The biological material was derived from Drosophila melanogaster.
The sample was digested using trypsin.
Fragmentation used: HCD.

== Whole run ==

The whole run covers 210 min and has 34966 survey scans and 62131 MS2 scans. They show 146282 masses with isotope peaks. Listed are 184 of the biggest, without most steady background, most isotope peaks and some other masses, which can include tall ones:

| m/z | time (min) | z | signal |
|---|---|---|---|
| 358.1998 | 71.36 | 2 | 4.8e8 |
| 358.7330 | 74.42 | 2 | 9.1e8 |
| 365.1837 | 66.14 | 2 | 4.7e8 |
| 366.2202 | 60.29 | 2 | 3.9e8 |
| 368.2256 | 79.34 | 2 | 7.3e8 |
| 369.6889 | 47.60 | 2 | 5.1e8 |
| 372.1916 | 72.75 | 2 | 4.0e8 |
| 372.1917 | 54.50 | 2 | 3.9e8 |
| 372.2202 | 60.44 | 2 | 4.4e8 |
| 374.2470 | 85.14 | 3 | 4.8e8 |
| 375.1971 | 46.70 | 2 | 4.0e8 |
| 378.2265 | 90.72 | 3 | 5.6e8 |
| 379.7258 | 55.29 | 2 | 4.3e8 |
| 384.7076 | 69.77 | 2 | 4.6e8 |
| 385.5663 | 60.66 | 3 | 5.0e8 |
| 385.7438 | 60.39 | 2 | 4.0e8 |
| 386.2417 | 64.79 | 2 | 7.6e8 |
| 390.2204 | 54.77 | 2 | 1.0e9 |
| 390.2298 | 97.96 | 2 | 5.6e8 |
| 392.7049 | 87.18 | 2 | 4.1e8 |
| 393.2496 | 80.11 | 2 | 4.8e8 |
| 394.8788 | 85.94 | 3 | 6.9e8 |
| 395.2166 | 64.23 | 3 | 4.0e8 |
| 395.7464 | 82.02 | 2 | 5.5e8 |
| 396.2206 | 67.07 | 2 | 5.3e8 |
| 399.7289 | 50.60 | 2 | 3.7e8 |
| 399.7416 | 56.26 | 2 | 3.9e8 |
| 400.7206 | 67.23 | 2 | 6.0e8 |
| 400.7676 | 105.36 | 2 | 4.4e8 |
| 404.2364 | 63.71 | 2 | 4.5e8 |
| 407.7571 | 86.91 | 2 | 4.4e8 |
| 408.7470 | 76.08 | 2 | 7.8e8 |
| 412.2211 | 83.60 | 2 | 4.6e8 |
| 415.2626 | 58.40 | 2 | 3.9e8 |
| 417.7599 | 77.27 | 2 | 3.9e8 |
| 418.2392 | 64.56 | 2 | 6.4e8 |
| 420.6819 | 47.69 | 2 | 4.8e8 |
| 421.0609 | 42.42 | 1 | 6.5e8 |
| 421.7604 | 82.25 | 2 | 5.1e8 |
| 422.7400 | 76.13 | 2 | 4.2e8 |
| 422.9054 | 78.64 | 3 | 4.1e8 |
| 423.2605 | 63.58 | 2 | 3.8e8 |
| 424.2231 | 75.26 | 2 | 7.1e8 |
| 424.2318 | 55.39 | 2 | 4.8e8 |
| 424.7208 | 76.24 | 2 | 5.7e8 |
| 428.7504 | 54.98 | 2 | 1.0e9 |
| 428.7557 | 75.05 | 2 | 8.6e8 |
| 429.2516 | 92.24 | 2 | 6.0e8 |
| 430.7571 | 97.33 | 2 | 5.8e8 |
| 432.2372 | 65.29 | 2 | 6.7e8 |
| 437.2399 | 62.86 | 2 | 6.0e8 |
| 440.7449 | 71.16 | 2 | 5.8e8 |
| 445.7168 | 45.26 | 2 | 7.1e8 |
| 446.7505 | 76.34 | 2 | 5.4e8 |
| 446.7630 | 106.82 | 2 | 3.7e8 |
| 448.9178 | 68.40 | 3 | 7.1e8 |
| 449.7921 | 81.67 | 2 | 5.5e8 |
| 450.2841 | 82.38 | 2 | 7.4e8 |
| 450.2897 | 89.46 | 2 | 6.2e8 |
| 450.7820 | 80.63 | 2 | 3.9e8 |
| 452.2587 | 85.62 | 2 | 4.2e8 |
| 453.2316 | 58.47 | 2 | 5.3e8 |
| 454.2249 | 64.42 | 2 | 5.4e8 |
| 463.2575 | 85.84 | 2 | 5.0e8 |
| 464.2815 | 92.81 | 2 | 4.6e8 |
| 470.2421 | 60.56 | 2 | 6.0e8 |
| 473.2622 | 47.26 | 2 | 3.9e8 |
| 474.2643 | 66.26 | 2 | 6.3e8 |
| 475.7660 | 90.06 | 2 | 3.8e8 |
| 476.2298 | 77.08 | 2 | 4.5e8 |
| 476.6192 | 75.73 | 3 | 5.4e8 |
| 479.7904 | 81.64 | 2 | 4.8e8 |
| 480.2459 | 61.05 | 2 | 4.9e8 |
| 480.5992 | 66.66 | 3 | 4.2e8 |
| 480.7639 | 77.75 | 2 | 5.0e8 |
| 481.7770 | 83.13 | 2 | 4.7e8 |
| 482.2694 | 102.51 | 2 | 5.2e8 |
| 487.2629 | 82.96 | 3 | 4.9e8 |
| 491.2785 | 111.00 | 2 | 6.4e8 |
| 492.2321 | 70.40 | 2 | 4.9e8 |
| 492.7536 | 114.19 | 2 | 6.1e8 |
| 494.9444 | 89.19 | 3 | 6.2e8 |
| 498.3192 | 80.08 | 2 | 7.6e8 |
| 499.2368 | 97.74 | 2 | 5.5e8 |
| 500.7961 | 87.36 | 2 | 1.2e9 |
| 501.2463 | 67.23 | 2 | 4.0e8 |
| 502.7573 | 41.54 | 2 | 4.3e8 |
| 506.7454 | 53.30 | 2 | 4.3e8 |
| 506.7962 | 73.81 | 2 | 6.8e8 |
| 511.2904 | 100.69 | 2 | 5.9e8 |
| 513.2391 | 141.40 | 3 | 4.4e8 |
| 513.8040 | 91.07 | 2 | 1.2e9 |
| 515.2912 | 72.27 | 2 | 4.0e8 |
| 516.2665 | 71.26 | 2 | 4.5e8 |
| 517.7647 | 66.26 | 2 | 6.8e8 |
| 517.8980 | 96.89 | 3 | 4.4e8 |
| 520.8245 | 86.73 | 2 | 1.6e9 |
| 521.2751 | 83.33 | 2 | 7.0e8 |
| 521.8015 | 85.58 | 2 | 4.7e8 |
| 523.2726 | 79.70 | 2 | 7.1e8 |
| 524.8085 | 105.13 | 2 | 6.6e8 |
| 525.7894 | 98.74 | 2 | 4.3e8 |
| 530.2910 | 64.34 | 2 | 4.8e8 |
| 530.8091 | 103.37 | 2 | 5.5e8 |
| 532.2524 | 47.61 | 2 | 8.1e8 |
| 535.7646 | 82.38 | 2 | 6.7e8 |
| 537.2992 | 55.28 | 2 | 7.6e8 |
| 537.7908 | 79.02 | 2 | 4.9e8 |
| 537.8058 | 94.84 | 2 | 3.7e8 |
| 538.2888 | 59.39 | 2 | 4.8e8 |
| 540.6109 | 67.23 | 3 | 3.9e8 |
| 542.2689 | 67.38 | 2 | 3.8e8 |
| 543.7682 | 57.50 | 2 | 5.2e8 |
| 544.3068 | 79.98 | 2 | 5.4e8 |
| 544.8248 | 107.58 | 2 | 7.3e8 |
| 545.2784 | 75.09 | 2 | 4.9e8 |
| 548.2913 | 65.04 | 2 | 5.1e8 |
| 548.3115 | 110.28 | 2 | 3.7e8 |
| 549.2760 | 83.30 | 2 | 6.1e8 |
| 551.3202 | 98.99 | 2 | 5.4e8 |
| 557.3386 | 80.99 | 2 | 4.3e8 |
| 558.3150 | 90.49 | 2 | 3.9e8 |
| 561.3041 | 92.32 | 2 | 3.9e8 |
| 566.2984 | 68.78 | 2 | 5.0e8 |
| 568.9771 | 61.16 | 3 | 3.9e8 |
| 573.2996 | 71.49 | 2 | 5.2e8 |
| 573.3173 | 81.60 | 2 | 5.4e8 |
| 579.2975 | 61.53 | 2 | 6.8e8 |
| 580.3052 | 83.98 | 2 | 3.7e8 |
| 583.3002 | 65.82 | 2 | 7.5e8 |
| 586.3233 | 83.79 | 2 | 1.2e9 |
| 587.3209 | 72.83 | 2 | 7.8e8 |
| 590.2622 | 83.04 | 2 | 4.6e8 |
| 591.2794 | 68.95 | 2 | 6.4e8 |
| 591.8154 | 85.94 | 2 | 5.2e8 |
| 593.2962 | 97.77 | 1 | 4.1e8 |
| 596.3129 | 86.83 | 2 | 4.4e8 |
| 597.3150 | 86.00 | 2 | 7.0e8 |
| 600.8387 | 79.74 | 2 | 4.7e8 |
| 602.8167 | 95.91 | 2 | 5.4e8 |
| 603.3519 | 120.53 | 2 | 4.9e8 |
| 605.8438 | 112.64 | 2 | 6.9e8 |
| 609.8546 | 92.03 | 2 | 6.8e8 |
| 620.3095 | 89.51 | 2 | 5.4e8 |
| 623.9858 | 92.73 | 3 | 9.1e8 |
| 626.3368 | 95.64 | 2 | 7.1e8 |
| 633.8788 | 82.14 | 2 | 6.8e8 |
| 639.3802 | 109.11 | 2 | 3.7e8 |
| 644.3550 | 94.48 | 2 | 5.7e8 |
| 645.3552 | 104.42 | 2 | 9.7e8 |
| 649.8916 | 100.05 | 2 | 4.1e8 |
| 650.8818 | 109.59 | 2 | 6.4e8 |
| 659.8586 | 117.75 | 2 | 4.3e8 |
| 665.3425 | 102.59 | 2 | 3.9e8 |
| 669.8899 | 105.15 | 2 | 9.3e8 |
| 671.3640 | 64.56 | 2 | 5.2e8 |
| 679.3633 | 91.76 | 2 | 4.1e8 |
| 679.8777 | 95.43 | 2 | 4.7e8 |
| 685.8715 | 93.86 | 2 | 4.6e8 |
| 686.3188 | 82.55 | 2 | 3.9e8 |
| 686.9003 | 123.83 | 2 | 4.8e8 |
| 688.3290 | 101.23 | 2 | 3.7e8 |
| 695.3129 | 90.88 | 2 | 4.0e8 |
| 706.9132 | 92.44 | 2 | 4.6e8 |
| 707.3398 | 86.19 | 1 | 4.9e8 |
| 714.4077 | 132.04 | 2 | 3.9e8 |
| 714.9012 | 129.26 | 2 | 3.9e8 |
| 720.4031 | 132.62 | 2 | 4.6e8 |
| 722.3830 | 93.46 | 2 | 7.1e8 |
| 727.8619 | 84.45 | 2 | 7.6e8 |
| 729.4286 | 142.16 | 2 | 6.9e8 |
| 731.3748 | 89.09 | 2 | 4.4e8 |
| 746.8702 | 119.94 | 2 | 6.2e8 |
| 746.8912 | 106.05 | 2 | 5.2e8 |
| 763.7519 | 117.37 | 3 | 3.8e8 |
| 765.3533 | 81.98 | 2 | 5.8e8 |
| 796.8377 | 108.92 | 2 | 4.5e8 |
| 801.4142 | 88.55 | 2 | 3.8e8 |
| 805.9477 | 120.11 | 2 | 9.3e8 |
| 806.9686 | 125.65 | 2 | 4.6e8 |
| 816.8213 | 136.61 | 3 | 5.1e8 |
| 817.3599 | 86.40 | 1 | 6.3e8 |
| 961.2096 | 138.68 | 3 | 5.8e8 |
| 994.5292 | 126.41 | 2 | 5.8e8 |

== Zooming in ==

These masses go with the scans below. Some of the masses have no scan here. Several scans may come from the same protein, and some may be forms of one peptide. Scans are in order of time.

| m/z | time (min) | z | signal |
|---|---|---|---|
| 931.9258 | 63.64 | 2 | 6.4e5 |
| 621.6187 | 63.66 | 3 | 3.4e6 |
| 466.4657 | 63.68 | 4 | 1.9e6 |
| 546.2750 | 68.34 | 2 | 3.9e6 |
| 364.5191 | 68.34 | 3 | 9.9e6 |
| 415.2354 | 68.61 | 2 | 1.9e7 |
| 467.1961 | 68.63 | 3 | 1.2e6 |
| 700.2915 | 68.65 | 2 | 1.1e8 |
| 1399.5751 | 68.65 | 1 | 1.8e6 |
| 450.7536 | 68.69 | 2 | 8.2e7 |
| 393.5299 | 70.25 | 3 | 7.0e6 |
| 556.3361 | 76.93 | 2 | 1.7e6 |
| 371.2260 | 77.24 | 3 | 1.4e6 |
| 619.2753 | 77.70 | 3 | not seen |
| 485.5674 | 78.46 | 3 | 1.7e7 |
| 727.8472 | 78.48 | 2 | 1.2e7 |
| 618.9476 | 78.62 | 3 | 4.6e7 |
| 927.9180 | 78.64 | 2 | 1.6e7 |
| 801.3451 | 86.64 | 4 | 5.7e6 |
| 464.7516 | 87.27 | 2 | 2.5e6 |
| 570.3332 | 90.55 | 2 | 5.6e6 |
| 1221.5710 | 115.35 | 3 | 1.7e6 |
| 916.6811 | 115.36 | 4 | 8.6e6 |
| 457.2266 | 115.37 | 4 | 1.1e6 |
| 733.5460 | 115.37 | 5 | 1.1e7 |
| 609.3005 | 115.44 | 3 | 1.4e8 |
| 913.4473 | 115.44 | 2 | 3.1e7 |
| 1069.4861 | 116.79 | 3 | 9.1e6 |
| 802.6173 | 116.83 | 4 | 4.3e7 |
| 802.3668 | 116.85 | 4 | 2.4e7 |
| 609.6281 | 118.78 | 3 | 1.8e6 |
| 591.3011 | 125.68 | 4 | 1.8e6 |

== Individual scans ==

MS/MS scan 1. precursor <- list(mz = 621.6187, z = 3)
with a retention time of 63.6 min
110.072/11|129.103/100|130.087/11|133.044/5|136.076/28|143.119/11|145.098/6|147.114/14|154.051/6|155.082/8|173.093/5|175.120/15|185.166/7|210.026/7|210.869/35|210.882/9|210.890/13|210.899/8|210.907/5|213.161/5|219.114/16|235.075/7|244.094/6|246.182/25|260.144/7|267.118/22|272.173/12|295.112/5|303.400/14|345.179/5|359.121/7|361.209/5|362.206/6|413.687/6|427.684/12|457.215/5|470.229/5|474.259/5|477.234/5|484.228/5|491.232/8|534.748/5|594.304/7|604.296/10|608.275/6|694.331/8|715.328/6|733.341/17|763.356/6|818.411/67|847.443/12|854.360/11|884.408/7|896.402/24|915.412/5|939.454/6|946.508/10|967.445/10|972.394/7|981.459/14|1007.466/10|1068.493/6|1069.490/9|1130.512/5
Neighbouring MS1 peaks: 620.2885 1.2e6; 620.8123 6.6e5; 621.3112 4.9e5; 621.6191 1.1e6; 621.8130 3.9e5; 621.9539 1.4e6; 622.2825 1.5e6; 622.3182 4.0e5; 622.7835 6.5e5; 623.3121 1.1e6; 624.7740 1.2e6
Proposed peptide: GLHRDDC[Carbamidomethyl]LYENEDVK [confident]
Explained peaks: 110.07 [imm(H)], 129.10 [y1-H2O], 130.09 [y1-NH3], 133.04 [imm(C(cam))], 136.08 [imm(Y)], 143.12 [a2], 147.11 [y1], 246.18 [y2], 359.12 [int NED], 361.21 [y3], 427.68 [b7(2+)], 484.23 [b8(2+)], 604.30 [y5], 694.33 [b6], 715.33 [y6-H2O], 733.34 [y6], 854.36 [b7], 896.40 [y7], 939.45 [a8], 967.45 [b8], 1130.51 [b9]

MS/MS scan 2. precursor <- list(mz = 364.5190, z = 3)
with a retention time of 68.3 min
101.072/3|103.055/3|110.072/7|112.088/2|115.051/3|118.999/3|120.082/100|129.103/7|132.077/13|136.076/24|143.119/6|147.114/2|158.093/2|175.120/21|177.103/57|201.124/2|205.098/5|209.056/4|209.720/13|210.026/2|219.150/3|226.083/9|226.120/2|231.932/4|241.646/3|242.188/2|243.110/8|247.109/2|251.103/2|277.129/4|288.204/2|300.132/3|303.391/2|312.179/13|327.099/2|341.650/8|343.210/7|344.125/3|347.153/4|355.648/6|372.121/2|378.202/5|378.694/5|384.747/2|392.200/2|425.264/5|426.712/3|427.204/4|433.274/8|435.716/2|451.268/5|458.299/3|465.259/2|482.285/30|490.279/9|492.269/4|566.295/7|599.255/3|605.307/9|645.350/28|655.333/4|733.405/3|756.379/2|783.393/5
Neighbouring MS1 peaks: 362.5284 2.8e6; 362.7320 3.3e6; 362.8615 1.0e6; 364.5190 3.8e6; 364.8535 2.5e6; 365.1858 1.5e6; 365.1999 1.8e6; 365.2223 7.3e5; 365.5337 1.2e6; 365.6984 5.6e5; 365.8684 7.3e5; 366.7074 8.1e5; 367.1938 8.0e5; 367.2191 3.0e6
Proposed peptide: GFNQYGLHR [confident]
Explained peaks: 101.07 [imm(Q)], 110.07 [imm(H)], 112.09 [imm(R-NH3)], 120.08 [imm(F)], 136.08 [imm(Y)], 158.09 [y1-NH3], 175.12 [y1], 177.10 [a2], 205.10 [b2], 241.65 [y4(2+)], 243.11 [int NQ], 312.18 [y2], 378.69 [y6-NH3(2+)], 425.26 [y3], 435.72 [y7-NH3(2+)], 465.26 [y4-NH3], 482.29 [y4], 645.35 [y5], 756.38 [y6-NH3]

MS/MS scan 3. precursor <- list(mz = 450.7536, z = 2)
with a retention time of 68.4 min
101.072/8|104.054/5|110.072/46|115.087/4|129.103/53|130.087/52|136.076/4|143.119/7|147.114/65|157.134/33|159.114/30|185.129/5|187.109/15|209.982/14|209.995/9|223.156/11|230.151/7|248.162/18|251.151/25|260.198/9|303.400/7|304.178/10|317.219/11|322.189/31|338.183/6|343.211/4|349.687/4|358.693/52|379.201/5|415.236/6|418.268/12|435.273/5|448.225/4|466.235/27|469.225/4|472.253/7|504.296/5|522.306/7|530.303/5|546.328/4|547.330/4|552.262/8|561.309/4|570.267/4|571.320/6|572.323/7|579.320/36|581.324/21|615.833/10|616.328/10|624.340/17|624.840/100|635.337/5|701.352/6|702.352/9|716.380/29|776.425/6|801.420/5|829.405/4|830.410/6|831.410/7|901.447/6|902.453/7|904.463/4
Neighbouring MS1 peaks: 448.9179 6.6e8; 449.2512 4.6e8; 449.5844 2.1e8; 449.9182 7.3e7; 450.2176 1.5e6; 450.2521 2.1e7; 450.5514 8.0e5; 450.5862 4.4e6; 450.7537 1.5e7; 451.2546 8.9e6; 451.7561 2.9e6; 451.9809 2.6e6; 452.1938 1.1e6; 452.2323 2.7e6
Proposed peptide: ALHLSMTK [confident]
Explained peaks: 104.05 [imm(M)], 110.07 [imm(H)], 129.10 [y1-H2O], 130.09 [y1-NH3], 147.11 [y1], 157.13 [a2], 185.13 [b2], 223.16 [int LH-CO], 230.15 [y2-H2O], 248.16 [y2], 251.15 [int LH], 304.18 [b3-H2O], 322.19 [b3], 338.18 [int HLS], 349.69 [y6-H2O(2+)], 358.69 [y6(2+)], 379.20 [y3], 415.24 [y7(2+)], 435.27 [b4], 448.23 [y4-H2O], 466.24 [y4], 469.23 [int HLSM], 504.30 [b5-H2O], 522.31 [b5], 561.31 [y5-H2O], 579.32 [y5], 635.34 [b6-H2O], 716.38 [y6]

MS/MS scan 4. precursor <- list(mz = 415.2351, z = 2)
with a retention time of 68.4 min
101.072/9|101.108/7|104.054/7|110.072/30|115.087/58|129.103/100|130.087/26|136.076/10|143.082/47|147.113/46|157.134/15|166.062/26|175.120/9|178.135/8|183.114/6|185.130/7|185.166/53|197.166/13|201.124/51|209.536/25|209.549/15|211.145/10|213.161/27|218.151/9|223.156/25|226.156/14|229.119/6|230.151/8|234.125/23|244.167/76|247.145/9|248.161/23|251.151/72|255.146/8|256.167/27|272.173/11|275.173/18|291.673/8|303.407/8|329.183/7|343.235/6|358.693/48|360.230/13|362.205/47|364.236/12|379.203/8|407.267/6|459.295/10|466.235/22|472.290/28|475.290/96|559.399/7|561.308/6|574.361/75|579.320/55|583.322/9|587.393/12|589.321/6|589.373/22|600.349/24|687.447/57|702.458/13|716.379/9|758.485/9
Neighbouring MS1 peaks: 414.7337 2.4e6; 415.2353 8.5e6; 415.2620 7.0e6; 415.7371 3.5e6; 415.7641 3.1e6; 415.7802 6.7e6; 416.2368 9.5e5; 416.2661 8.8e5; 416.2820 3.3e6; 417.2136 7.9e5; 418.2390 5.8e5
Compared with scan 3, the neutral mass is about 71.04 Da lighter. Shared peaks include that scan's y1, y2, y3, y4, y5, y6 and y6(2+). Shifted by that mass: scan 3's b3 to 251.15 (b2 here), b4 to 364.24 (b3 here).
Proposed peptide: LHLSMTK [confident]
Explained peaks: 101.11 [imm(K)], 104.05 [imm(M)], 110.07 [imm(H)], 129.10 [y1-H2O], 130.09 [y1-NH3], 147.11 [y1], 223.16 [a2], 230.15 [y2-H2O], 248.16 [y2], 251.15 [b2], 358.69 [y6(2+)], 364.24 [b3], 379.20 [y3], 466.24 [y4], 561.31 [y5-H2O], 579.32 [y5], 716.38 [y6]

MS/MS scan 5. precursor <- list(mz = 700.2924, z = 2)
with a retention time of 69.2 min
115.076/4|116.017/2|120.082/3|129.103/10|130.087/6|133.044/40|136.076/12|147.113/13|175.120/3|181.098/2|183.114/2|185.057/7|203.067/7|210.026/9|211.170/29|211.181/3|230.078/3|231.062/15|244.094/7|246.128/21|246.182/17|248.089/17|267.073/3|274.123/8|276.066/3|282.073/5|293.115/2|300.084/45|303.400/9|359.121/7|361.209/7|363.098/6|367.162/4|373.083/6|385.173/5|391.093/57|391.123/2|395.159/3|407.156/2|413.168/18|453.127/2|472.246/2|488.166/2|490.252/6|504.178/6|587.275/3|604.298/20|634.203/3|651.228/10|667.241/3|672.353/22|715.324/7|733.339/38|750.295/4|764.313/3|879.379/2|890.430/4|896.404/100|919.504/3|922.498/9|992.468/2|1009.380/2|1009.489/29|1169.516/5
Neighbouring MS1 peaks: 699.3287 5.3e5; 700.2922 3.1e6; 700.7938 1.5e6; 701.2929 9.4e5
Against scan 1, the neutral mass is about 463.26 Da lighter. Recurring here: scan 1's y1, y2, y3, y5, y6 and y7. Shifted by that mass: that scan's b6 to 231.06 (b2 here), b7 to 391.09 (b3 here), b8 to 504.18 (b4 here), b9 to 667.24 (b5 here).
Proposed peptide: DDC[Carbamidomethyl]LYENEDVK [confident]
Explained peaks: 129.10 [y1-H2O], 130.09 [y1-NH3], 133.04 [imm(C(cam))], 136.08 [imm(Y)], 147.11 [y1], 203.07 [a2], 231.06 [b2], 244.09 [int EN], 246.13 [int C[Carbamidomethyl]L-CO], 246.18 [y2], 274.12 [int C[Carbamidomethyl]L], 276.07 [int DC[Carbamidomethyl]], 293.12 [int YE], 359.12 [int NED], 361.21 [y3], 363.10 [a3], 373.08 [b3-H2O], 391.09 [b3], 407.16 [int YEN], 472.25 [y4-H2O], 488.17 [int ENED], 490.25 [y4], 504.18 [b4], 587.28 [y5-NH3], 604.30 [y5], 667.24 [b5], 715.32 [y6-H2O], 733.34 [y6], 879.38 [y7-NH3], 896.40 [y7], 992.47 [y8-NH3], 1009.49 [y8], 1169.52 [y9]

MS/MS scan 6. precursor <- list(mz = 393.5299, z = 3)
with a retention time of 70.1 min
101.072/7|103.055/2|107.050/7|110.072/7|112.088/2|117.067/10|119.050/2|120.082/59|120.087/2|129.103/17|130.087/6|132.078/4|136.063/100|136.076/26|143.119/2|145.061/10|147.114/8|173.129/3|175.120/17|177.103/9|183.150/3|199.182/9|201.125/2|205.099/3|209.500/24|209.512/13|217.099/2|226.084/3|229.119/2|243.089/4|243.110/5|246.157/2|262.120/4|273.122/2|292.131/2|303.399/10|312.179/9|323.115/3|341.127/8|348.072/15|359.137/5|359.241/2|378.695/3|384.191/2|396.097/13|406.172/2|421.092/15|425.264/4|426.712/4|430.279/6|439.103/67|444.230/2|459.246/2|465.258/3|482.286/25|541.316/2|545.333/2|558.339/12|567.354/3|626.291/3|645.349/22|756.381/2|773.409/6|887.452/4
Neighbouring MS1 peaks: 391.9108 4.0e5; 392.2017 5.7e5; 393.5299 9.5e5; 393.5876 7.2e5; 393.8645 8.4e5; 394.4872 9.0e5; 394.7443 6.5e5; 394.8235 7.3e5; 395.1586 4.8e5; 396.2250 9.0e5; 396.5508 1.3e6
Relative to scan 2, the neutral mass is about 87.03 Da heavier. Recurring here: scan 2's y1, y2, y3, y4 and y5. Moved by the same mass: that scan's b2 to 292.13 (b3 here).
Proposed peptide: SGFNQYGLHR [confident]
Explained peaks: 101.07 [imm(Q)], 110.07 [imm(H)], 112.09 [imm(R-NH3)], 117.07 [a2], 120.08 [imm(F)], 136.08 [imm(Y)], 145.06 [b2], 175.12 [y1], 292.13 [b3], 312.18 [y2], 378.70 [y6-NH3(2+)], 406.17 [b4], 425.26 [y3], 444.23 [y7(2+)], 465.26 [y4-NH3], 482.29 [y4], 645.35 [y5], 756.38 [y6-NH3], 773.41 [y6], 887.45 [y7]

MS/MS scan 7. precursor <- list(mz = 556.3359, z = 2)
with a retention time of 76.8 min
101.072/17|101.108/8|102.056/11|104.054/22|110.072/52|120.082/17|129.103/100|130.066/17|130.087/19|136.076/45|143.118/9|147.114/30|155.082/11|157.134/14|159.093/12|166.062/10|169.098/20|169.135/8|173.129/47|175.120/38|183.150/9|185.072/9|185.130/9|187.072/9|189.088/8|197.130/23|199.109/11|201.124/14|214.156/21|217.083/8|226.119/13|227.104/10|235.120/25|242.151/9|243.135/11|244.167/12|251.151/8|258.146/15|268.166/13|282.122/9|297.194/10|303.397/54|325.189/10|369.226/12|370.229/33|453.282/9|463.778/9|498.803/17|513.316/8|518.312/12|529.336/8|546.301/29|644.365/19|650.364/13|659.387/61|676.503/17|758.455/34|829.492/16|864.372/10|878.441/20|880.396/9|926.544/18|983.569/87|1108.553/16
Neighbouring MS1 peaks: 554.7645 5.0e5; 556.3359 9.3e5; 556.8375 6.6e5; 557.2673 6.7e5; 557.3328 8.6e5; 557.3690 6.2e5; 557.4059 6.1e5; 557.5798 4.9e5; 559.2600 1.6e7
Proposed peptide: KGPAVLSNLGR [confident]
Explained peaks: 101.11 [a1], 169.10 [b2-NH3], 175.12 [y1], 226.12 [int GPA], 268.17 [int PAV], 325.19 [int GPAV], 453.28 [b5], 463.78 [y9(2+)], 546.30 [y5], 659.39 [y6], 758.46 [y7], 829.49 [y8], 926.54 [y9], 983.57 [y10]

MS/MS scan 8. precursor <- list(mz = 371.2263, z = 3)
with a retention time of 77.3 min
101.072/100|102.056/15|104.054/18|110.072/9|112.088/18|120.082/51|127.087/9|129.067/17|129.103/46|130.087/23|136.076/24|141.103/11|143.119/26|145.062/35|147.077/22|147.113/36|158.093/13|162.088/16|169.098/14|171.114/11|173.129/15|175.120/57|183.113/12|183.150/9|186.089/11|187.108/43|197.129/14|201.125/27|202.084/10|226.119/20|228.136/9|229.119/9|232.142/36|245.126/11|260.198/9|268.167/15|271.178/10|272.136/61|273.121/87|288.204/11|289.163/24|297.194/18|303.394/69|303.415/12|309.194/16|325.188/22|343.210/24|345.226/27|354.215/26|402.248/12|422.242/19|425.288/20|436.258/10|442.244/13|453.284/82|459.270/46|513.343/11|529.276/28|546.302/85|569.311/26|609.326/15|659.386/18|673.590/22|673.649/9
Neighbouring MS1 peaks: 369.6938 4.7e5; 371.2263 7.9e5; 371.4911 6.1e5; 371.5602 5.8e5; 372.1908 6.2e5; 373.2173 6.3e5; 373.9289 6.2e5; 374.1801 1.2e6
The same neutral mass as scan 7, in a different charge state. Shared peaks include scan 7's b5, y1, y5 and y6.
Proposed peptide: KGPAVLSNLGR [confident]
Explained peaks: 112.09 [imm(R-NH3)], 158.09 [y1-NH3], 169.10 [b2-NH3], 175.12 [y1], 226.12 [int GPA], 232.14 [y2], 268.17 [int PAV], 325.19 [int GPAV], 345.23 [y3], 354.22 [b4], 425.29 [a5], 436.26 [b5-NH3], 442.24 [y4-NH3], 453.28 [b5], 459.27 [y4], 529.28 [y5-NH3], 546.30 [y5], 659.39 [y6]

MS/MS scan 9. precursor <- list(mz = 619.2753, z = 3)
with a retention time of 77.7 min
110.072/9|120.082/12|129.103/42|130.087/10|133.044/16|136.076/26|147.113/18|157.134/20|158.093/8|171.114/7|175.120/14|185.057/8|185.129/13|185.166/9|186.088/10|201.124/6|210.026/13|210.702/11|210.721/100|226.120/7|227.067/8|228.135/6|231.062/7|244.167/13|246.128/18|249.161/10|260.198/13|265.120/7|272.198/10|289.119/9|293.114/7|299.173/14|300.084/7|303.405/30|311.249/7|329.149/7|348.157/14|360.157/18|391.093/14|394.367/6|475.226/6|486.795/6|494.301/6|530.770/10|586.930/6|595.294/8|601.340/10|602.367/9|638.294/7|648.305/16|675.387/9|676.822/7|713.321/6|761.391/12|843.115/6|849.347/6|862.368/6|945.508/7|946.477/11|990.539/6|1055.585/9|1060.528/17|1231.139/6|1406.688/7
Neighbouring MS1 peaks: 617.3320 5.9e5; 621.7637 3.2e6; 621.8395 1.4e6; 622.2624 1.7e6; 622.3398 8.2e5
Against scan 5, this peptide measures about 456.23 Da heavier. Shared peaks include scan 5's b2 and b3. Moved by the same mass: that scan's y5 to 1060.53 (y9 here).
Proposed peptide: DDC[Carbamidomethyl]LYEN[Deamidated]EDVKEAVR [confident]
Explained peaks: 133.04 [imm(C(cam))], 136.08 [imm(Y)], 158.09 [y1-NH3], 175.12 [y1], 231.06 [b2], 391.09 [b3], 530.77 [y9(2+)], 595.29 [y10(2+)], 602.37 [y5], 676.82 [y11(2+)], 945.51 [y8], 1060.53 [y9]

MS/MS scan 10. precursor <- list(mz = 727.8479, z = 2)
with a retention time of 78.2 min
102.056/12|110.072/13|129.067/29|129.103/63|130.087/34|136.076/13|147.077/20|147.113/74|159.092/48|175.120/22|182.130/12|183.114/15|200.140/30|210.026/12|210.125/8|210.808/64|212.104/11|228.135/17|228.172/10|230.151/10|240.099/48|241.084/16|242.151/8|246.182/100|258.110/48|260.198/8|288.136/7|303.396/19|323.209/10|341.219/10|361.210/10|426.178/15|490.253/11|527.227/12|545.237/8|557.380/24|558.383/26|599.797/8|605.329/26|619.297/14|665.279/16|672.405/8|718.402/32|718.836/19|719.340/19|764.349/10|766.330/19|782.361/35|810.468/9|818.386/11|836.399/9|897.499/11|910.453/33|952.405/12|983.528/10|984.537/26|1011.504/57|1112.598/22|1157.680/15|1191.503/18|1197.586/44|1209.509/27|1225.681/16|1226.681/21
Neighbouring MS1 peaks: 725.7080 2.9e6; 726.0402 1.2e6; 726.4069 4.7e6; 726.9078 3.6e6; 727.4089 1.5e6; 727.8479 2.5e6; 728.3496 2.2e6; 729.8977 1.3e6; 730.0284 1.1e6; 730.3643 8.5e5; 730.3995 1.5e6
Proposed peptide: EQWTKYEEDVK [confident]
Explained peaks: 102.06 [a1], 129.10 [y1-H2O], 130.09 [y1-NH3], 136.08 [imm(Y)], 147.11 [y1], 159.09 [imm(W)], 228.17 [y2-H2O], 230.15 [int TK], 240.10 [b2-H2O], 241.08 [b2-NH3], 246.18 [y2], 258.11 [b2], 288.14 [int WT], 361.21 [y3], 426.18 [b3-H2O], 490.25 [y4], 527.23 [b4-H2O], 545.24 [b4], 619.30 [y5], 718.84 [prec-H2O(2+)], 719.34 [prec-NH3(2+)], 764.35 [y6-H2O], 782.36 [y6], 818.39 [b6-H2O], 836.40 [b6], 910.45 [y7], 1011.50 [y8], 1191.50 [b9-H2O], 1197.59 [y9], 1209.51 [b9]
Likely co-fragmented peptide: QVLQSSHDGLVIR (2+, m/z 726.41): 175.12 [y1], 228.14 [b2], 341.22 [b3], 557.38 [y5], 672.41 [y6], 983.53 [y9]

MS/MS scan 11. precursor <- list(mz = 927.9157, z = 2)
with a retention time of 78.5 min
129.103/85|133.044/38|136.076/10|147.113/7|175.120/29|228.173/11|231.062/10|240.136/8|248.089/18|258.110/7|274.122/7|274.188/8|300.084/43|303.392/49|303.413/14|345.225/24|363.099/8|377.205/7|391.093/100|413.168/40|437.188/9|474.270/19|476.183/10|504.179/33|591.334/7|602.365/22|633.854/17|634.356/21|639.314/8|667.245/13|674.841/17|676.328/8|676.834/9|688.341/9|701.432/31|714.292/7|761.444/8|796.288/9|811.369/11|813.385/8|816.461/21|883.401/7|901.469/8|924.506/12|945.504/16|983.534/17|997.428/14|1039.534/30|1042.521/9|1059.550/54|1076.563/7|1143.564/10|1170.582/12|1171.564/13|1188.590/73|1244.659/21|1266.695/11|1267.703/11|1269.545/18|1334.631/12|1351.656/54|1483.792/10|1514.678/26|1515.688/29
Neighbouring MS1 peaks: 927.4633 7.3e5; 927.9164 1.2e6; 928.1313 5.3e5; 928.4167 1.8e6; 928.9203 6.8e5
Relative to scan 9, the neutral mass is about 0.99 Da lighter. Recurring here: that scan's b2, b3, y1, y5 and y8. Moved by the same mass, divided by the ion's charge: scan 9's y9 to 1059.55, y11(2+) to 676.33.
Proposed peptide: DDC[Carbamidomethyl]LYENEDVKEAVR [confident]
Explained peaks: 133.04 [imm(C(cam))], 136.08 [imm(Y)], 175.12 [y1], 228.17 [int VK], 231.06 [b2], 274.12 [int C[Carbamidomethyl]L], 274.19 [y2], 345.23 [y3], 363.10 [a3], 391.09 [b3], 437.19 [int C[Carbamidomethyl]LY], 474.27 [y4], 476.18 [a4], 504.18 [b4], 602.37 [y5], 667.25 [b5], 676.33 [y11(2+)], 676.83 [y11(2+) isotope], 701.43 [y6], 796.29 [b6], 816.46 [y7], 945.50 [y8], 1042.52 [y9-NH3], 1059.55 [y9], 1170.58 [y10-H2O], 1171.56 [y10-NH3], 1188.59 [y10], 1334.63 [y11-NH3], 1351.66 [y11]

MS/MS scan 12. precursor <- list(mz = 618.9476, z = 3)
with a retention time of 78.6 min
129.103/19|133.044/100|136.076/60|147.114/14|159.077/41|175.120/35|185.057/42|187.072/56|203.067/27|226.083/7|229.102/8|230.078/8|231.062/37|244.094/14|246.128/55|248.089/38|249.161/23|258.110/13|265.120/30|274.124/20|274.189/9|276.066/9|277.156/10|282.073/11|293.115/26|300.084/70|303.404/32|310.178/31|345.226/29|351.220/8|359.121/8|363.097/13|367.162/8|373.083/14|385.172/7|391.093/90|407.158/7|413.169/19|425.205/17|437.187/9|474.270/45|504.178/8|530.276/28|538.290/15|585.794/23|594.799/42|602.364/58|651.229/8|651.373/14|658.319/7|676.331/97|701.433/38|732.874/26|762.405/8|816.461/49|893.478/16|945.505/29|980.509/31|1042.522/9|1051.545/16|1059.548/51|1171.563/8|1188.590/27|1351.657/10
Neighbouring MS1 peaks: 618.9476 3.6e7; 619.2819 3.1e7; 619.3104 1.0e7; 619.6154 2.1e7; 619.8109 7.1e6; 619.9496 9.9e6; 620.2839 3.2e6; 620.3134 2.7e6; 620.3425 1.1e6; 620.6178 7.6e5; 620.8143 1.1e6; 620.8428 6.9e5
Same neutral mass as scan 11, at another charge and at about the same time. Shared peaks include that scan's y5, y6, y7, y8, y9, y10, y11 and y11(2+).
Proposed peptide: DDC[Carbamidomethyl]LYENEDVKEAVR [confident]
Explained peaks: 133.04 [imm(C(cam))], 136.08 [imm(Y)], 175.12 [y1], 203.07 [a2], 226.08 [int EN-H2O], 231.06 [b2], 244.09 [int EN], 246.13 [int C[Carbamidomethyl]L-CO], 249.16 [int LY-CO], 265.12 [int YE-CO], 274.12 [int C[Carbamidomethyl]L], 274.19 [y2], 276.07 [int DC[Carbamidomethyl]], 277.16 [int LY], 293.12 [int YE], 345.23 [y3], 351.22 [y6(2+)], 359.12 [int NED], 363.10 [a3], 373.08 [b3-H2O], 391.09 [b3], 407.16 [int YEN], 437.19 [int C[Carbamidomethyl]LY], 474.27 [y4], 504.18 [b4], 530.28 [y9(2+)], 585.79 [y10-H2O(2+)], 594.80 [y10(2+)], 602.36 [y5], 676.33 [y11(2+)], 701.43 [y6], 732.87 [y12(2+)], 816.46 [y7], 945.51 [y8], 1042.52 [y9-NH3], 1059.55 [y9], 1171.56 [y10-NH3], 1188.59 [y10], 1351.66 [y11]
Likely co-fragmented peptide: DAASNQLIDYK (2+, m/z 619.31): 147.11 [y1], 187.07 [b2], 258.11 [b3], 310.18 [y2], 425.21 [y3], 538.29 [y4], 651.37 [y5], 893.48 [y7], 980.51 [y8], 1051.55 [y9]

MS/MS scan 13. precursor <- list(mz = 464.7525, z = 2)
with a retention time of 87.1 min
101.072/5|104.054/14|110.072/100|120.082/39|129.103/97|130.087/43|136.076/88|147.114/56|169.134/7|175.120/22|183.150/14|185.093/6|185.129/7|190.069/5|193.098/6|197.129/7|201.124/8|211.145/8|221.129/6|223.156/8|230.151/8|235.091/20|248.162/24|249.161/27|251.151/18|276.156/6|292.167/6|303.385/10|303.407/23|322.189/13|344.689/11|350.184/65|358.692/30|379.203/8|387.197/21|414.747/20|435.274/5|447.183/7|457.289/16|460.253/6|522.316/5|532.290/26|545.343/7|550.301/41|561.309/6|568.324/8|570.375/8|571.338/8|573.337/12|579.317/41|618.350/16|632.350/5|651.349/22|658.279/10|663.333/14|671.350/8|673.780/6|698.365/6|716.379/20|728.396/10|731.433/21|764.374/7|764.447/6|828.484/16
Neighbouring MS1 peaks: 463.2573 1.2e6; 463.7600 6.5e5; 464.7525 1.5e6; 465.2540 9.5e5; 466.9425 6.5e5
Compared with scan 3, this peptide measures about 28.00 Da heavier. The peaks in common include that scan's y1, y2, y3, y5, y6 and y6(2+). Shifted by that mass: that scan's b3 to 350.18, b5 to 550.30.
Proposed peptide: [Formyl]-ALHLSMTK [fairly confident]
Explained peaks: 104.05 [imm(M)], 110.07 [imm(H)], 129.10 [y1-H2O], 130.09 [y1-NH3], 147.11 [y1], 185.13 [a2], 201.12 [int LS], 223.16 [int LH-CO], 230.15 [y2-H2O], 248.16 [y2], 251.15 [int LH], 322.19 [a3], 350.18 [b3], 358.69 [y6(2+)], 379.20 [y3], 532.29 [b5-H2O], 550.30 [b5], 561.31 [y5-H2O], 579.32 [y5], 663.33 [b6-H2O], 698.37 [y6-H2O], 716.38 [y6], 764.37 [b7-H2O]

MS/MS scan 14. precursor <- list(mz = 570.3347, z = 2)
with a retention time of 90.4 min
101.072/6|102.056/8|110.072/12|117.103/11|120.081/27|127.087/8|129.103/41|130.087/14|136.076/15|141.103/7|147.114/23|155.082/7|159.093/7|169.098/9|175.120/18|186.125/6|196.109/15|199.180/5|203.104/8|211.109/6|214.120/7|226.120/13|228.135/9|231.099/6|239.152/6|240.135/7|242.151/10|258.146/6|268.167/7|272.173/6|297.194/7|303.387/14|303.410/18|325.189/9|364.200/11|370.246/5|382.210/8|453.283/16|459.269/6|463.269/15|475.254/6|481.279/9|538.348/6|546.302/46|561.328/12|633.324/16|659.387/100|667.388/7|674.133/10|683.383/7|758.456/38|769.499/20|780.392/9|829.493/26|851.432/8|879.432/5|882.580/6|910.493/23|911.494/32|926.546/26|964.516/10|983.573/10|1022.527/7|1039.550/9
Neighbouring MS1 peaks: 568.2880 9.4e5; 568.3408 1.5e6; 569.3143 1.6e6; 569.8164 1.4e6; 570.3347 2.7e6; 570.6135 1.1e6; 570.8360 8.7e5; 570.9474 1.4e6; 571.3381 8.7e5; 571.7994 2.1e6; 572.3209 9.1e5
Relative to scan 7, this peptide measures about 28.00 Da heavier. Recurring here: scan 7's y1, y5, y6, y7, y8, y9 and y10. Moved by the same mass: scan 7's b5 to 481.28.
Proposed peptide: [Formyl]-KGPAVLSNLGR [leaning]; else K[Formyl]GPAVLSNLGR [doubtful]
The peaks do not settle the modification site.
Explained peaks, assuming the first: 127.09 [int GP-CO], 129.10 [a1], 141.10 [int PA-CO], 155.08 [int GP], 169.10 [int PA], 175.12 [y1], 186.13 [a2], 196.11 [b2-H2O], 214.12 [b2], 226.12 [int GPA], 228.14 [int NL], 268.17 [int PAV], 325.19 [int GPAV], 364.20 [b4-H2O], 382.21 [b4], 453.28 [a5], 459.27 [y4], 463.27 [b5-H2O], 481.28 [b5], 546.30 [y5], 561.33 [prec-H2O(2+)], 659.39 [y6], 758.46 [y7], 829.49 [y8], 926.55 [y9], 983.57 [y10]

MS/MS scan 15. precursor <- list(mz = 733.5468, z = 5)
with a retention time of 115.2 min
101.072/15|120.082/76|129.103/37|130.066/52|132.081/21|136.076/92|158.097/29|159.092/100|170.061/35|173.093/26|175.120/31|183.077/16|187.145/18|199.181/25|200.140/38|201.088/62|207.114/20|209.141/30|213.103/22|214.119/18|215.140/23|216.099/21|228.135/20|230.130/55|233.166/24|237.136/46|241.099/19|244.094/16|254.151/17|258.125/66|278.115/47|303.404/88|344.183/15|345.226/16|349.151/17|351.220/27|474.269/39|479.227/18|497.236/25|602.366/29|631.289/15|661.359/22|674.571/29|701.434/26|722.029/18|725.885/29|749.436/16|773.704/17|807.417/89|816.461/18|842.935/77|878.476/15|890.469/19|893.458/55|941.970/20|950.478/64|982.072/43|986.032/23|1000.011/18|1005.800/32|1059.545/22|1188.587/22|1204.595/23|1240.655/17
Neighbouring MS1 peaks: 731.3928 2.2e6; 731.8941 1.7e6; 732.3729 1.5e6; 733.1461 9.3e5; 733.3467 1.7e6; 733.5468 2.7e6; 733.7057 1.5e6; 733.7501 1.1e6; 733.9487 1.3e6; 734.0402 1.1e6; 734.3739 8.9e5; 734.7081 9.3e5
Proposed peptide: WAYNLSGFNQYGLHRDDC[Carbamidomethyl]LYENEDVKEAVR picked at isotope +2 [fairly confident]
Explained peaks: 101.07 [imm(Q)], 120.08 [imm(F)], 136.08 [imm(Y)], 159.09 [imm(W)], 175.12 [y1], 230.13 [a2], 258.13 [b2], 345.23 [y3], 349.15 [int AYN], 351.22 [y6(2+)], 474.27 [y4], 602.37 [y5], 631.29 [b5-NH3], 701.43 [y6], 816.46 [y7], 1059.55 [y9], 1188.59 [y10]

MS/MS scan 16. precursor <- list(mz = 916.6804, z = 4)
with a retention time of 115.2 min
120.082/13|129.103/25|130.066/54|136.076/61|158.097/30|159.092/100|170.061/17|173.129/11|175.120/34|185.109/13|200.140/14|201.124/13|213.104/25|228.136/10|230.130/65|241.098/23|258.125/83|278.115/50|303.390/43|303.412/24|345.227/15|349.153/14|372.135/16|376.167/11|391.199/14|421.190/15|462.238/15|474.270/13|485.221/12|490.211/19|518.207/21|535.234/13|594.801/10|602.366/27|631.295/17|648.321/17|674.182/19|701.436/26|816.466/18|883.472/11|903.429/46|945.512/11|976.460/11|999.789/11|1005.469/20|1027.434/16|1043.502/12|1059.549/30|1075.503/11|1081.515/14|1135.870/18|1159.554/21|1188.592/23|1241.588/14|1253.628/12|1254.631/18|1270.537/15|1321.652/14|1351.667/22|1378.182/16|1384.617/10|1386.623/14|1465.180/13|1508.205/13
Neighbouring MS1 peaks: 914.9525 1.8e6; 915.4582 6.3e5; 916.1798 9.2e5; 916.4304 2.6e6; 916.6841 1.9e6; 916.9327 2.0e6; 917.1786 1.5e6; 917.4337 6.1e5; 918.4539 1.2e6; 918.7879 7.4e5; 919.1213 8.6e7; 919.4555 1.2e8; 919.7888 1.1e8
Proposed peptide: WAYNLSGFNQYGLHRDDC[Carbamidomethyl]LYENEDVKEAVR picked at isotope +2 [fairly confident]; else WAYNLSGFN[Deamidated]QYGLHRDDC[Carbamidomethyl]LYENEDVKEAVR picked at isotope +1 [doubtful]
Either deamidation, or the instrument picked a heavier isotope.
Explained peaks, assuming the first: 120.08 [imm(F)], 136.08 [imm(Y)], 159.09 [imm(W)], 173.13 [int LS-CO], 175.12 [y1], 200.14 [int NL-CO], 201.12 [int LS], 228.14 [int NL], 230.13 [a2], 258.13 [b2], 278.12 [int YN], 345.23 [y3], 349.15 [int AYN], 391.20 [int YNL], 421.19 [b3], 462.24 [int AYNL], 474.27 [y4], 518.21 [b4-NH3], 535.23 [b4], 594.80 [y10(2+)], 602.37 [y5], 631.30 [b5-NH3], 648.32 [b5], 701.44 [y6], 816.47 [y7], 945.51 [y8], 976.46 [y24(3+)], 1005.47 [y25(3+)], 1059.55 [y9], 1159.55 [y19(2+)], 1188.59 [y10], 1351.67 [y11], 1384.62 [b12-NH3]

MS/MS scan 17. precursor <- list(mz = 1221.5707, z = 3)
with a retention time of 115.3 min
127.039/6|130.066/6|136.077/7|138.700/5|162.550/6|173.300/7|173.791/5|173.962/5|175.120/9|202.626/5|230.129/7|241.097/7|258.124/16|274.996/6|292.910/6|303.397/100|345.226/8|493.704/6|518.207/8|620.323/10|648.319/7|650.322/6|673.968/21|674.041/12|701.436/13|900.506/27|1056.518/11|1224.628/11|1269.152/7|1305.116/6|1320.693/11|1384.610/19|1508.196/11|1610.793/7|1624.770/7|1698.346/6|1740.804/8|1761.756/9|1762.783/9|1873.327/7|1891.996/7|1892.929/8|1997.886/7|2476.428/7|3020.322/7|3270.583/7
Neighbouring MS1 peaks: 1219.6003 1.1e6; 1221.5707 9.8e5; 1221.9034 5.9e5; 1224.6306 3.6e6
Proposed peptide: WAYNLSGFNQYGLHRDDC[Carbamidomethyl]LYENEDVKEAVR picked at isotope +1 [tentative]; else WAYNLSGFN[Deamidated]QYGLHRDDC[Carbamidomethyl]LYENEDVKEAVR [doubtful]
Either deamidation, or the instrument picked a heavier isotope.
Explained peaks, assuming the first: 136.08 [imm(Y)], 175.12 [y1], 230.13 [a2], 258.12 [b2], 345.23 [y3], 518.21 [b4-NH3], 620.32 [a5], 648.32 [b5], 701.44 [y6], 1305.12 [y21(2+)], 1384.61 [b12-NH3], 1624.77 [y13]

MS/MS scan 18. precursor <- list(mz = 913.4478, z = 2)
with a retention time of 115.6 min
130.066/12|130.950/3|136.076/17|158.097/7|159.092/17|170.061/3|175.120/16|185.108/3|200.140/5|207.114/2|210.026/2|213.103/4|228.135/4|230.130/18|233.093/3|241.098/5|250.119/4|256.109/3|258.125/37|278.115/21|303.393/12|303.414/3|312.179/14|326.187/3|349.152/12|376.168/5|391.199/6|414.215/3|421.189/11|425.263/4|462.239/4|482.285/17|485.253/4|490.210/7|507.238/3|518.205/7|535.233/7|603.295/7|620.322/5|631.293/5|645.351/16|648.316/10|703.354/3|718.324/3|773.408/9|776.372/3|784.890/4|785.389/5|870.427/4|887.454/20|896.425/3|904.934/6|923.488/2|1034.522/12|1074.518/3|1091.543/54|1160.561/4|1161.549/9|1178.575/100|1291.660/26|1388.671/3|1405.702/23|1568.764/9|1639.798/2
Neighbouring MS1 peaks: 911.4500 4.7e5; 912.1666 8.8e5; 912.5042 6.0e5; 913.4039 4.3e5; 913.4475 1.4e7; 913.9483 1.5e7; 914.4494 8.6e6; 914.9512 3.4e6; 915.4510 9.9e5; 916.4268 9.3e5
Relative to scan 6, the neutral mass is about 647.31 Da heavier. The peaks in common include that scan's y1, y2, y3, y4, y5, y6 and y7.
Proposed peptide: WAYNLSGFNQYGLHR [confident]
Explained peaks: 136.08 [imm(Y)], 159.09 [imm(W)], 175.12 [y1], 200.14 [int NL-CO], 228.14 [int NL], 230.13 [a2], 250.12 [int YN-CO], 258.13 [b2], 278.12 [int YN], 312.18 [y2], 349.15 [int AYN], 391.20 [int YNL], 421.19 [b3], 425.26 [y3], 462.24 [int AYNL], 482.29 [y4], 507.24 [a4], 518.21 [b4-NH3], 535.23 [b4], 620.32 [a5], 631.29 [b5-NH3], 645.35 [y5], 648.32 [b5], 703.35 [y12(2+)], 718.32 [b6-NH3], 773.41 [y6], 776.37 [y13-NH3(2+)], 784.89 [y13(2+)], 785.39 [y13(2+) isotope], 870.43 [y7-NH3], 887.45 [y7], 904.93 [prec-NH3(2+)], 1034.52 [y8], 1074.52 [y9-NH3], 1091.54 [y9], 1160.56 [y10-H2O], 1161.55 [y10-NH3], 1178.58 [y10], 1291.66 [y11], 1388.67 [y12-NH3], 1405.70 [y12], 1568.76 [y13], 1639.80 [y14]

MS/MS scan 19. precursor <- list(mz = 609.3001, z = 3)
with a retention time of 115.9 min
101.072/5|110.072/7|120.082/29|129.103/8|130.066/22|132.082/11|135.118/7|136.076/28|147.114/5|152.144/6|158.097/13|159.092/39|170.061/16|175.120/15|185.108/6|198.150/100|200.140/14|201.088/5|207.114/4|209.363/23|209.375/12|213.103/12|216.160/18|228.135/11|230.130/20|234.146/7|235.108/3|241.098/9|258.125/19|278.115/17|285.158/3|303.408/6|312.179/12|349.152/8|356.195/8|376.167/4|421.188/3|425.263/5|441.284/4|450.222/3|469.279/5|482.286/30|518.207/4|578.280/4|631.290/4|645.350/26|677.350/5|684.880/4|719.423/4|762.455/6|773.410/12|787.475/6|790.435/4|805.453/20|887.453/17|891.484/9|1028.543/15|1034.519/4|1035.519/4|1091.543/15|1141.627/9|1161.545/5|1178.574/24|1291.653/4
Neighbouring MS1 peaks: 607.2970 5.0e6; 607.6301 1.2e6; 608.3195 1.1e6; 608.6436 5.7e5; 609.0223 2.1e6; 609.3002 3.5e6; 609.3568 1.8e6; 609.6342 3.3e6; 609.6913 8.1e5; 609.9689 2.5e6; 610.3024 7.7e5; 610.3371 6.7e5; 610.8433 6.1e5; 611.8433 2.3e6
Same neutral mass as scan 18, in a different charge state and at about the same time. The peaks in common include scan 18's y4, y5, y6, y7, y8, y9, y10 and y11.
Proposed peptide: WAYNLSGFNQYGLHR [confident]
Explained peaks: 101.07 [imm(Q)], 110.07 [imm(H)], 120.08 [imm(F)], 136.08 [imm(Y)], 159.09 [imm(W)], 175.12 [y1], 200.14 [int NL-CO], 207.11 [int AY-CO], 228.14 [int NL], 230.13 [a2], 235.11 [int AY], 258.13 [b2], 278.12 [int YN], 312.18 [y2], 349.15 [int AYN], 421.19 [b3], 425.26 [y3], 482.29 [y4], 518.21 [b4-NH3], 631.29 [b5-NH3], 645.35 [y5], 773.41 [y6], 887.45 [y7], 1034.52 [y8], 1035.52 [y8 isotope], 1091.54 [y9], 1161.55 [y10-NH3], 1178.57 [y10], 1291.65 [y11]

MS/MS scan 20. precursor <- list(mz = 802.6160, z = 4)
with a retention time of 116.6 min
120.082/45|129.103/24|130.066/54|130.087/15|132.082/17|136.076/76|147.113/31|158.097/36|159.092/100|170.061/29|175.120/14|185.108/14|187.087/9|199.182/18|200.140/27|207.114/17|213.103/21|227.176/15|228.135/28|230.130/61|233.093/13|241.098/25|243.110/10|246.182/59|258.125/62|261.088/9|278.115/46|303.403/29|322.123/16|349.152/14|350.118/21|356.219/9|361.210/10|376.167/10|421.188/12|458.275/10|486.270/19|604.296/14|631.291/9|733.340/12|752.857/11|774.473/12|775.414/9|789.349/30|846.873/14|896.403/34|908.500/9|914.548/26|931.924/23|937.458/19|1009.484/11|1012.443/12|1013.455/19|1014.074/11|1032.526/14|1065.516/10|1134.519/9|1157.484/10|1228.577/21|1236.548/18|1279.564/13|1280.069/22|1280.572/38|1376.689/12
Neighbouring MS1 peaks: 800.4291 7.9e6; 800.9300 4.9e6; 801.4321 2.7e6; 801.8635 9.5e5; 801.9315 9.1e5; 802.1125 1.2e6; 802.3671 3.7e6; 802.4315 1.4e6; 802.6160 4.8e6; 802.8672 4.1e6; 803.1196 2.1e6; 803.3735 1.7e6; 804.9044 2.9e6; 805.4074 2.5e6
Proposed peptide: WAYNLSGFNQYGLHRDDC[Carbamidomethyl]LYENEDVK picked at isotope +1 [fairly confident]
Explained peaks: 120.08 [imm(F)], 129.10 [y1-H2O], 130.09 [y1-NH3], 136.08 [imm(Y)], 147.11 [y1], 159.09 [imm(W)], 200.14 [int NL-CO], 228.14 [int NL], 230.13 [a2], 243.11 [int NQ], 246.18 [y2], 258.13 [b2], 278.12 [int YN], 349.15 [int AYN], 361.21 [y3], 421.19 [b3], 604.30 [y5], 631.29 [b5-NH3], 733.34 [y6], 846.87 [y13(2+)], 896.40 [y7], 931.92 [y15(2+)], 1009.48 [y8], 1013.46 [y16(2+)], 1236.55 [y20(2+)], 1280.07 [y21(2+)], 1280.57 [y21(2+) isotope]

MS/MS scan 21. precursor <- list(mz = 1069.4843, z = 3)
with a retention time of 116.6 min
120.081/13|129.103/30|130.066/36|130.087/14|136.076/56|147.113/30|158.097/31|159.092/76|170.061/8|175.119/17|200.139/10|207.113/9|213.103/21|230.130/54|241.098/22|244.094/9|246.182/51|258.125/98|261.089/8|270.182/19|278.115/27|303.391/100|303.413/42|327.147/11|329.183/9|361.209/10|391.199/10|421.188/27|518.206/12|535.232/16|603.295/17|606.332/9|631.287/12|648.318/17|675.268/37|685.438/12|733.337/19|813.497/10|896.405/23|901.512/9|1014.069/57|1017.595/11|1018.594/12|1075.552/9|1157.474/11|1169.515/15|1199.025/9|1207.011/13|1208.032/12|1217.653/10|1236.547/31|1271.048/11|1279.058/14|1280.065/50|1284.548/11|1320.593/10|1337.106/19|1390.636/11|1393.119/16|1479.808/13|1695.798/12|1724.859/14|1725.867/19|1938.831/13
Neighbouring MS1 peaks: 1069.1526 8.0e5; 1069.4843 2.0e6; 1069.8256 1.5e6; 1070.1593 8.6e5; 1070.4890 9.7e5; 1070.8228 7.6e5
Relative to scan 1, the neutral mass is about 1343.60 Da heavier. Recurring here: that scan's y1, y2, y3, y6 and y7.
Proposed peptide: WAYNLSGFNQYGLHRDDC[Carbamidomethyl]LYENEDVK [confident]
Explained peaks: 120.08 [imm(F)], 129.10 [y1-H2O], 130.09 [y1-NH3], 136.08 [imm(Y)], 147.11 [y1], 159.09 [imm(W)], 230.13 [a2], 244.09 [int EN], 246.18 [y2], 258.13 [b2], 278.12 [int YN], 361.21 [y3], 391.20 [int YNL], 421.19 [b3], 518.21 [b4-NH3], 535.23 [b4], 631.29 [b5-NH3], 648.32 [b5], 733.34 [y6], 896.41 [y7], 1169.52 [y9], 1199.03 [y19-H2O(2+)], 1208.03 [y19(2+)], 1236.55 [y20(2+)], 1271.05 [y21-H2O(2+)], 1280.07 [y21(2+)], 1284.55 [y10]

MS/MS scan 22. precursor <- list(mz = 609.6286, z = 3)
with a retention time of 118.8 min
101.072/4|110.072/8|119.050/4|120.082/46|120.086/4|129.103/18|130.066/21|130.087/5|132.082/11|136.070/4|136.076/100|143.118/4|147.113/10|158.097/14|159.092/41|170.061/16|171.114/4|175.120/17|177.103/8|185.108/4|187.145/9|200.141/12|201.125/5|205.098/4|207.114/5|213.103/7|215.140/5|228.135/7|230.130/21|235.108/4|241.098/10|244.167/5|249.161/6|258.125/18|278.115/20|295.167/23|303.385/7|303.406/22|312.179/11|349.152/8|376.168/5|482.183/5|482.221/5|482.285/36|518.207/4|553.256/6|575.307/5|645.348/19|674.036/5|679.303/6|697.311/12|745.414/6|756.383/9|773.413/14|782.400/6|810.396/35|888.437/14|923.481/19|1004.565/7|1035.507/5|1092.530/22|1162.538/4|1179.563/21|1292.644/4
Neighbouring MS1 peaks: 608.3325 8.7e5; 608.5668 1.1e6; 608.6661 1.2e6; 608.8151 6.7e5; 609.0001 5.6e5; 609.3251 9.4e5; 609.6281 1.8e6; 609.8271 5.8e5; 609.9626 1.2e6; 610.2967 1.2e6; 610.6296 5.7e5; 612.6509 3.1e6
Against scan 18, this peptide measures about 0.98 Da heavier. Shared peaks include scan 18's b2, y1, y2, y4, y5 and y6. Moved by the same mass: that scan's y7 to 888.44, y8 to 1035.51, y9 to 1092.53, y10 to 1179.56, y11 to 1292.64.
Proposed peptide: WAYNLSGFN[Deamidated]QYGLHR [confident]
Explained peaks: 101.07 [imm(Q)], 110.07 [imm(H)], 120.08 [imm(F)], 136.08 [imm(Y)], 143.12 [int GL-CO], 159.09 [imm(W)], 171.11 [int GL], 175.12 [y1], 177.10 [int GF-CO], 200.14 [int NL-CO], 201.13 [int LS], 205.10 [int GF], 207.11 [int AY-CO], 228.14 [int NL], 230.13 [a2], 235.11 [int AY], 258.13 [b2], 278.12 [int YN], 312.18 [y2], 349.15 [int AYN], 482.29 [y4], 518.21 [b4-NH3], 645.35 [y5], 756.38 [y6-NH3], 773.41 [y6], 888.44 [y7], 1035.51 [y8], 1092.53 [y9], 1162.54 [y10-NH3], 1179.56 [y10], 1292.64 [y11]

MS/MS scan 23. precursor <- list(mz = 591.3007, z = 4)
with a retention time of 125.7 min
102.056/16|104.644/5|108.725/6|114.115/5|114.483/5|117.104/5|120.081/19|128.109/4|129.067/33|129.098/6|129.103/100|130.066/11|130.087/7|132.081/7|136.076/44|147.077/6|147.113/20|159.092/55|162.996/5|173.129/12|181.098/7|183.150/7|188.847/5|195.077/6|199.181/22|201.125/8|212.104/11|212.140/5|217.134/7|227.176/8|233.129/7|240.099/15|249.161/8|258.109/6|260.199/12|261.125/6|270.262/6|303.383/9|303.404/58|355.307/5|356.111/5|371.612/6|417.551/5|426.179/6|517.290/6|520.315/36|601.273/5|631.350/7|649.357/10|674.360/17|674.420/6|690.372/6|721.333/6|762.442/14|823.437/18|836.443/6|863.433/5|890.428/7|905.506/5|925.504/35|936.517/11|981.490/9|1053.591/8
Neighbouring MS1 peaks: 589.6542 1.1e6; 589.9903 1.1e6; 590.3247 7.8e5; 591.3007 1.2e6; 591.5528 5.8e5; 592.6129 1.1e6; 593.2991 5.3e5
Proposed peptide: EQWTKYEEDVKYLEPYLK picked at isotope +1 [fairly confident]
Explained peaks: 102.06 [a1], 129.10 [y1-H2O], 130.09 [y1-NH3], 136.08 [imm(Y)], 147.11 [y1], 159.09 [imm(W)], 240.10 [b2-H2O], 258.11 [b2], 260.20 [y2], 426.18 [b3-H2O], 520.32 [y4], 631.35 [y5-H2O], 649.36 [y5], 762.44 [y6], 925.50 [y7], 1053.59 [y8]

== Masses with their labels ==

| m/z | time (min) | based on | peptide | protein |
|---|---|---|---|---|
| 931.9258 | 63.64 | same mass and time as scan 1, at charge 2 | GLHRDDC[Carbamidomethyl]LYENEDVK | UQCR-14 |
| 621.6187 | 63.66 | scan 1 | GLHRDDC[Carbamidomethyl]LYENEDVK | UQCR-14 |
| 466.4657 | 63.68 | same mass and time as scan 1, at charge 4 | GLHRDDC[Carbamidomethyl]LYENEDVK | UQCR-14 |
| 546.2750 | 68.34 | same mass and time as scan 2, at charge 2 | GFNQYGLHR | UQCR-14 |
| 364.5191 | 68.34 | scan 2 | GFNQYGLHR | UQCR-14 |
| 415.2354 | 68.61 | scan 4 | LHLSMTK | UQCR-14 |
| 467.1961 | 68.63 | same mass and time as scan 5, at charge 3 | DDC[Carbamidomethyl]LYENEDVK | UQCR-14 |
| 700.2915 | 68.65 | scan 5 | DDC[Carbamidomethyl]LYENEDVK | UQCR-14 |
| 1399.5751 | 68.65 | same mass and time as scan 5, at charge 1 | DDC[Carbamidomethyl]LYENEDVK | UQCR-14 |
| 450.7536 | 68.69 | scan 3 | ALHLSMTK | UQCR-14 |
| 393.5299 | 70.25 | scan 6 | SGFNQYGLHR | UQCR-14 |
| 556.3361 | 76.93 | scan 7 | KGPAVLSNLGR | UQCR-14 |
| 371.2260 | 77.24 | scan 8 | KGPAVLSNLGR | UQCR-14 |
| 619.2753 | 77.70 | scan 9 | DDC[Carbamidomethyl]LYEN[Deamidated]EDVKEAVR | UQCR-14 |
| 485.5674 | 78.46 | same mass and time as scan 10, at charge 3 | EQWTKYEEDVK | UQCR-14 |
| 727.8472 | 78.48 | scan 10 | EQWTKYEEDVK | UQCR-14 |
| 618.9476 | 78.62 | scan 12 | DDC[Carbamidomethyl]LYENEDVKEAVR | UQCR-14 |
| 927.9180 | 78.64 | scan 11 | DDC[Carbamidomethyl]LYENEDVKEAVR | UQCR-14 |
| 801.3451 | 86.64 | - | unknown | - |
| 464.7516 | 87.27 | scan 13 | [Formyl]-ALHLSMTK | UQCR-14 |
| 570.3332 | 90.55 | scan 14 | [Formyl]-KGPAVLSNLGR (site uncertain) | UQCR-14 |
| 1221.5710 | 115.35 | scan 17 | WAYNLSGFNQYGLHRDDC[Carbamidomethyl]LYENEDVKEAVR picked at isotope +1 (only a guess) | UQCR-14, if the peptide is right |
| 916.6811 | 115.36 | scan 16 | WAYNLSGFNQYGLHRDDC[Carbamidomethyl]LYENEDVKEAVR picked at isotope +2 | UQCR-14 |
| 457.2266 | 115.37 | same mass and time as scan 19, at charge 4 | WAYNLSGFNQYGLHR | UQCR-14 |
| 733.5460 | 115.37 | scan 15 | WAYNLSGFNQYGLHRDDC[Carbamidomethyl]LYENEDVKEAVR picked at isotope +2 | UQCR-14 |
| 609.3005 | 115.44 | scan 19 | WAYNLSGFNQYGLHR | UQCR-14 |
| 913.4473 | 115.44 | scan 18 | WAYNLSGFNQYGLHR | UQCR-14 |
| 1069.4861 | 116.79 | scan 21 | WAYNLSGFNQYGLHRDDC[Carbamidomethyl]LYENEDVK | UQCR-14 |
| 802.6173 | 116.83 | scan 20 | WAYNLSGFNQYGLHRDDC[Carbamidomethyl]LYENEDVK picked at isotope +1 | UQCR-14 |
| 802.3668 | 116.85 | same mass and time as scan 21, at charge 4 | WAYNLSGFNQYGLHRDDC[Carbamidomethyl]LYENEDVK | UQCR-14 |
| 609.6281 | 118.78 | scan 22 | WAYNLSGFN[Deamidated]QYGLHR | UQCR-14 |
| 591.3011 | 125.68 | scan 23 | EQWTKYEEDVKYLEPYLK picked at isotope +1 | UQCR-14 |

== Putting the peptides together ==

- Scans 1, 2, 3, 4, 5, 6, 7, 8, 9, 10, 11, 12, 13, 14, 15, 16, 18, 19, 20, 21, 22 and 23: 13 peptides of Cytochrome b-c1 complex subunit 7 (UQCR-14, Q9VXI6). These scans cover residues 8-48, 65-72 and 78-95 of its 111 residues. Scan 17 may belong here too.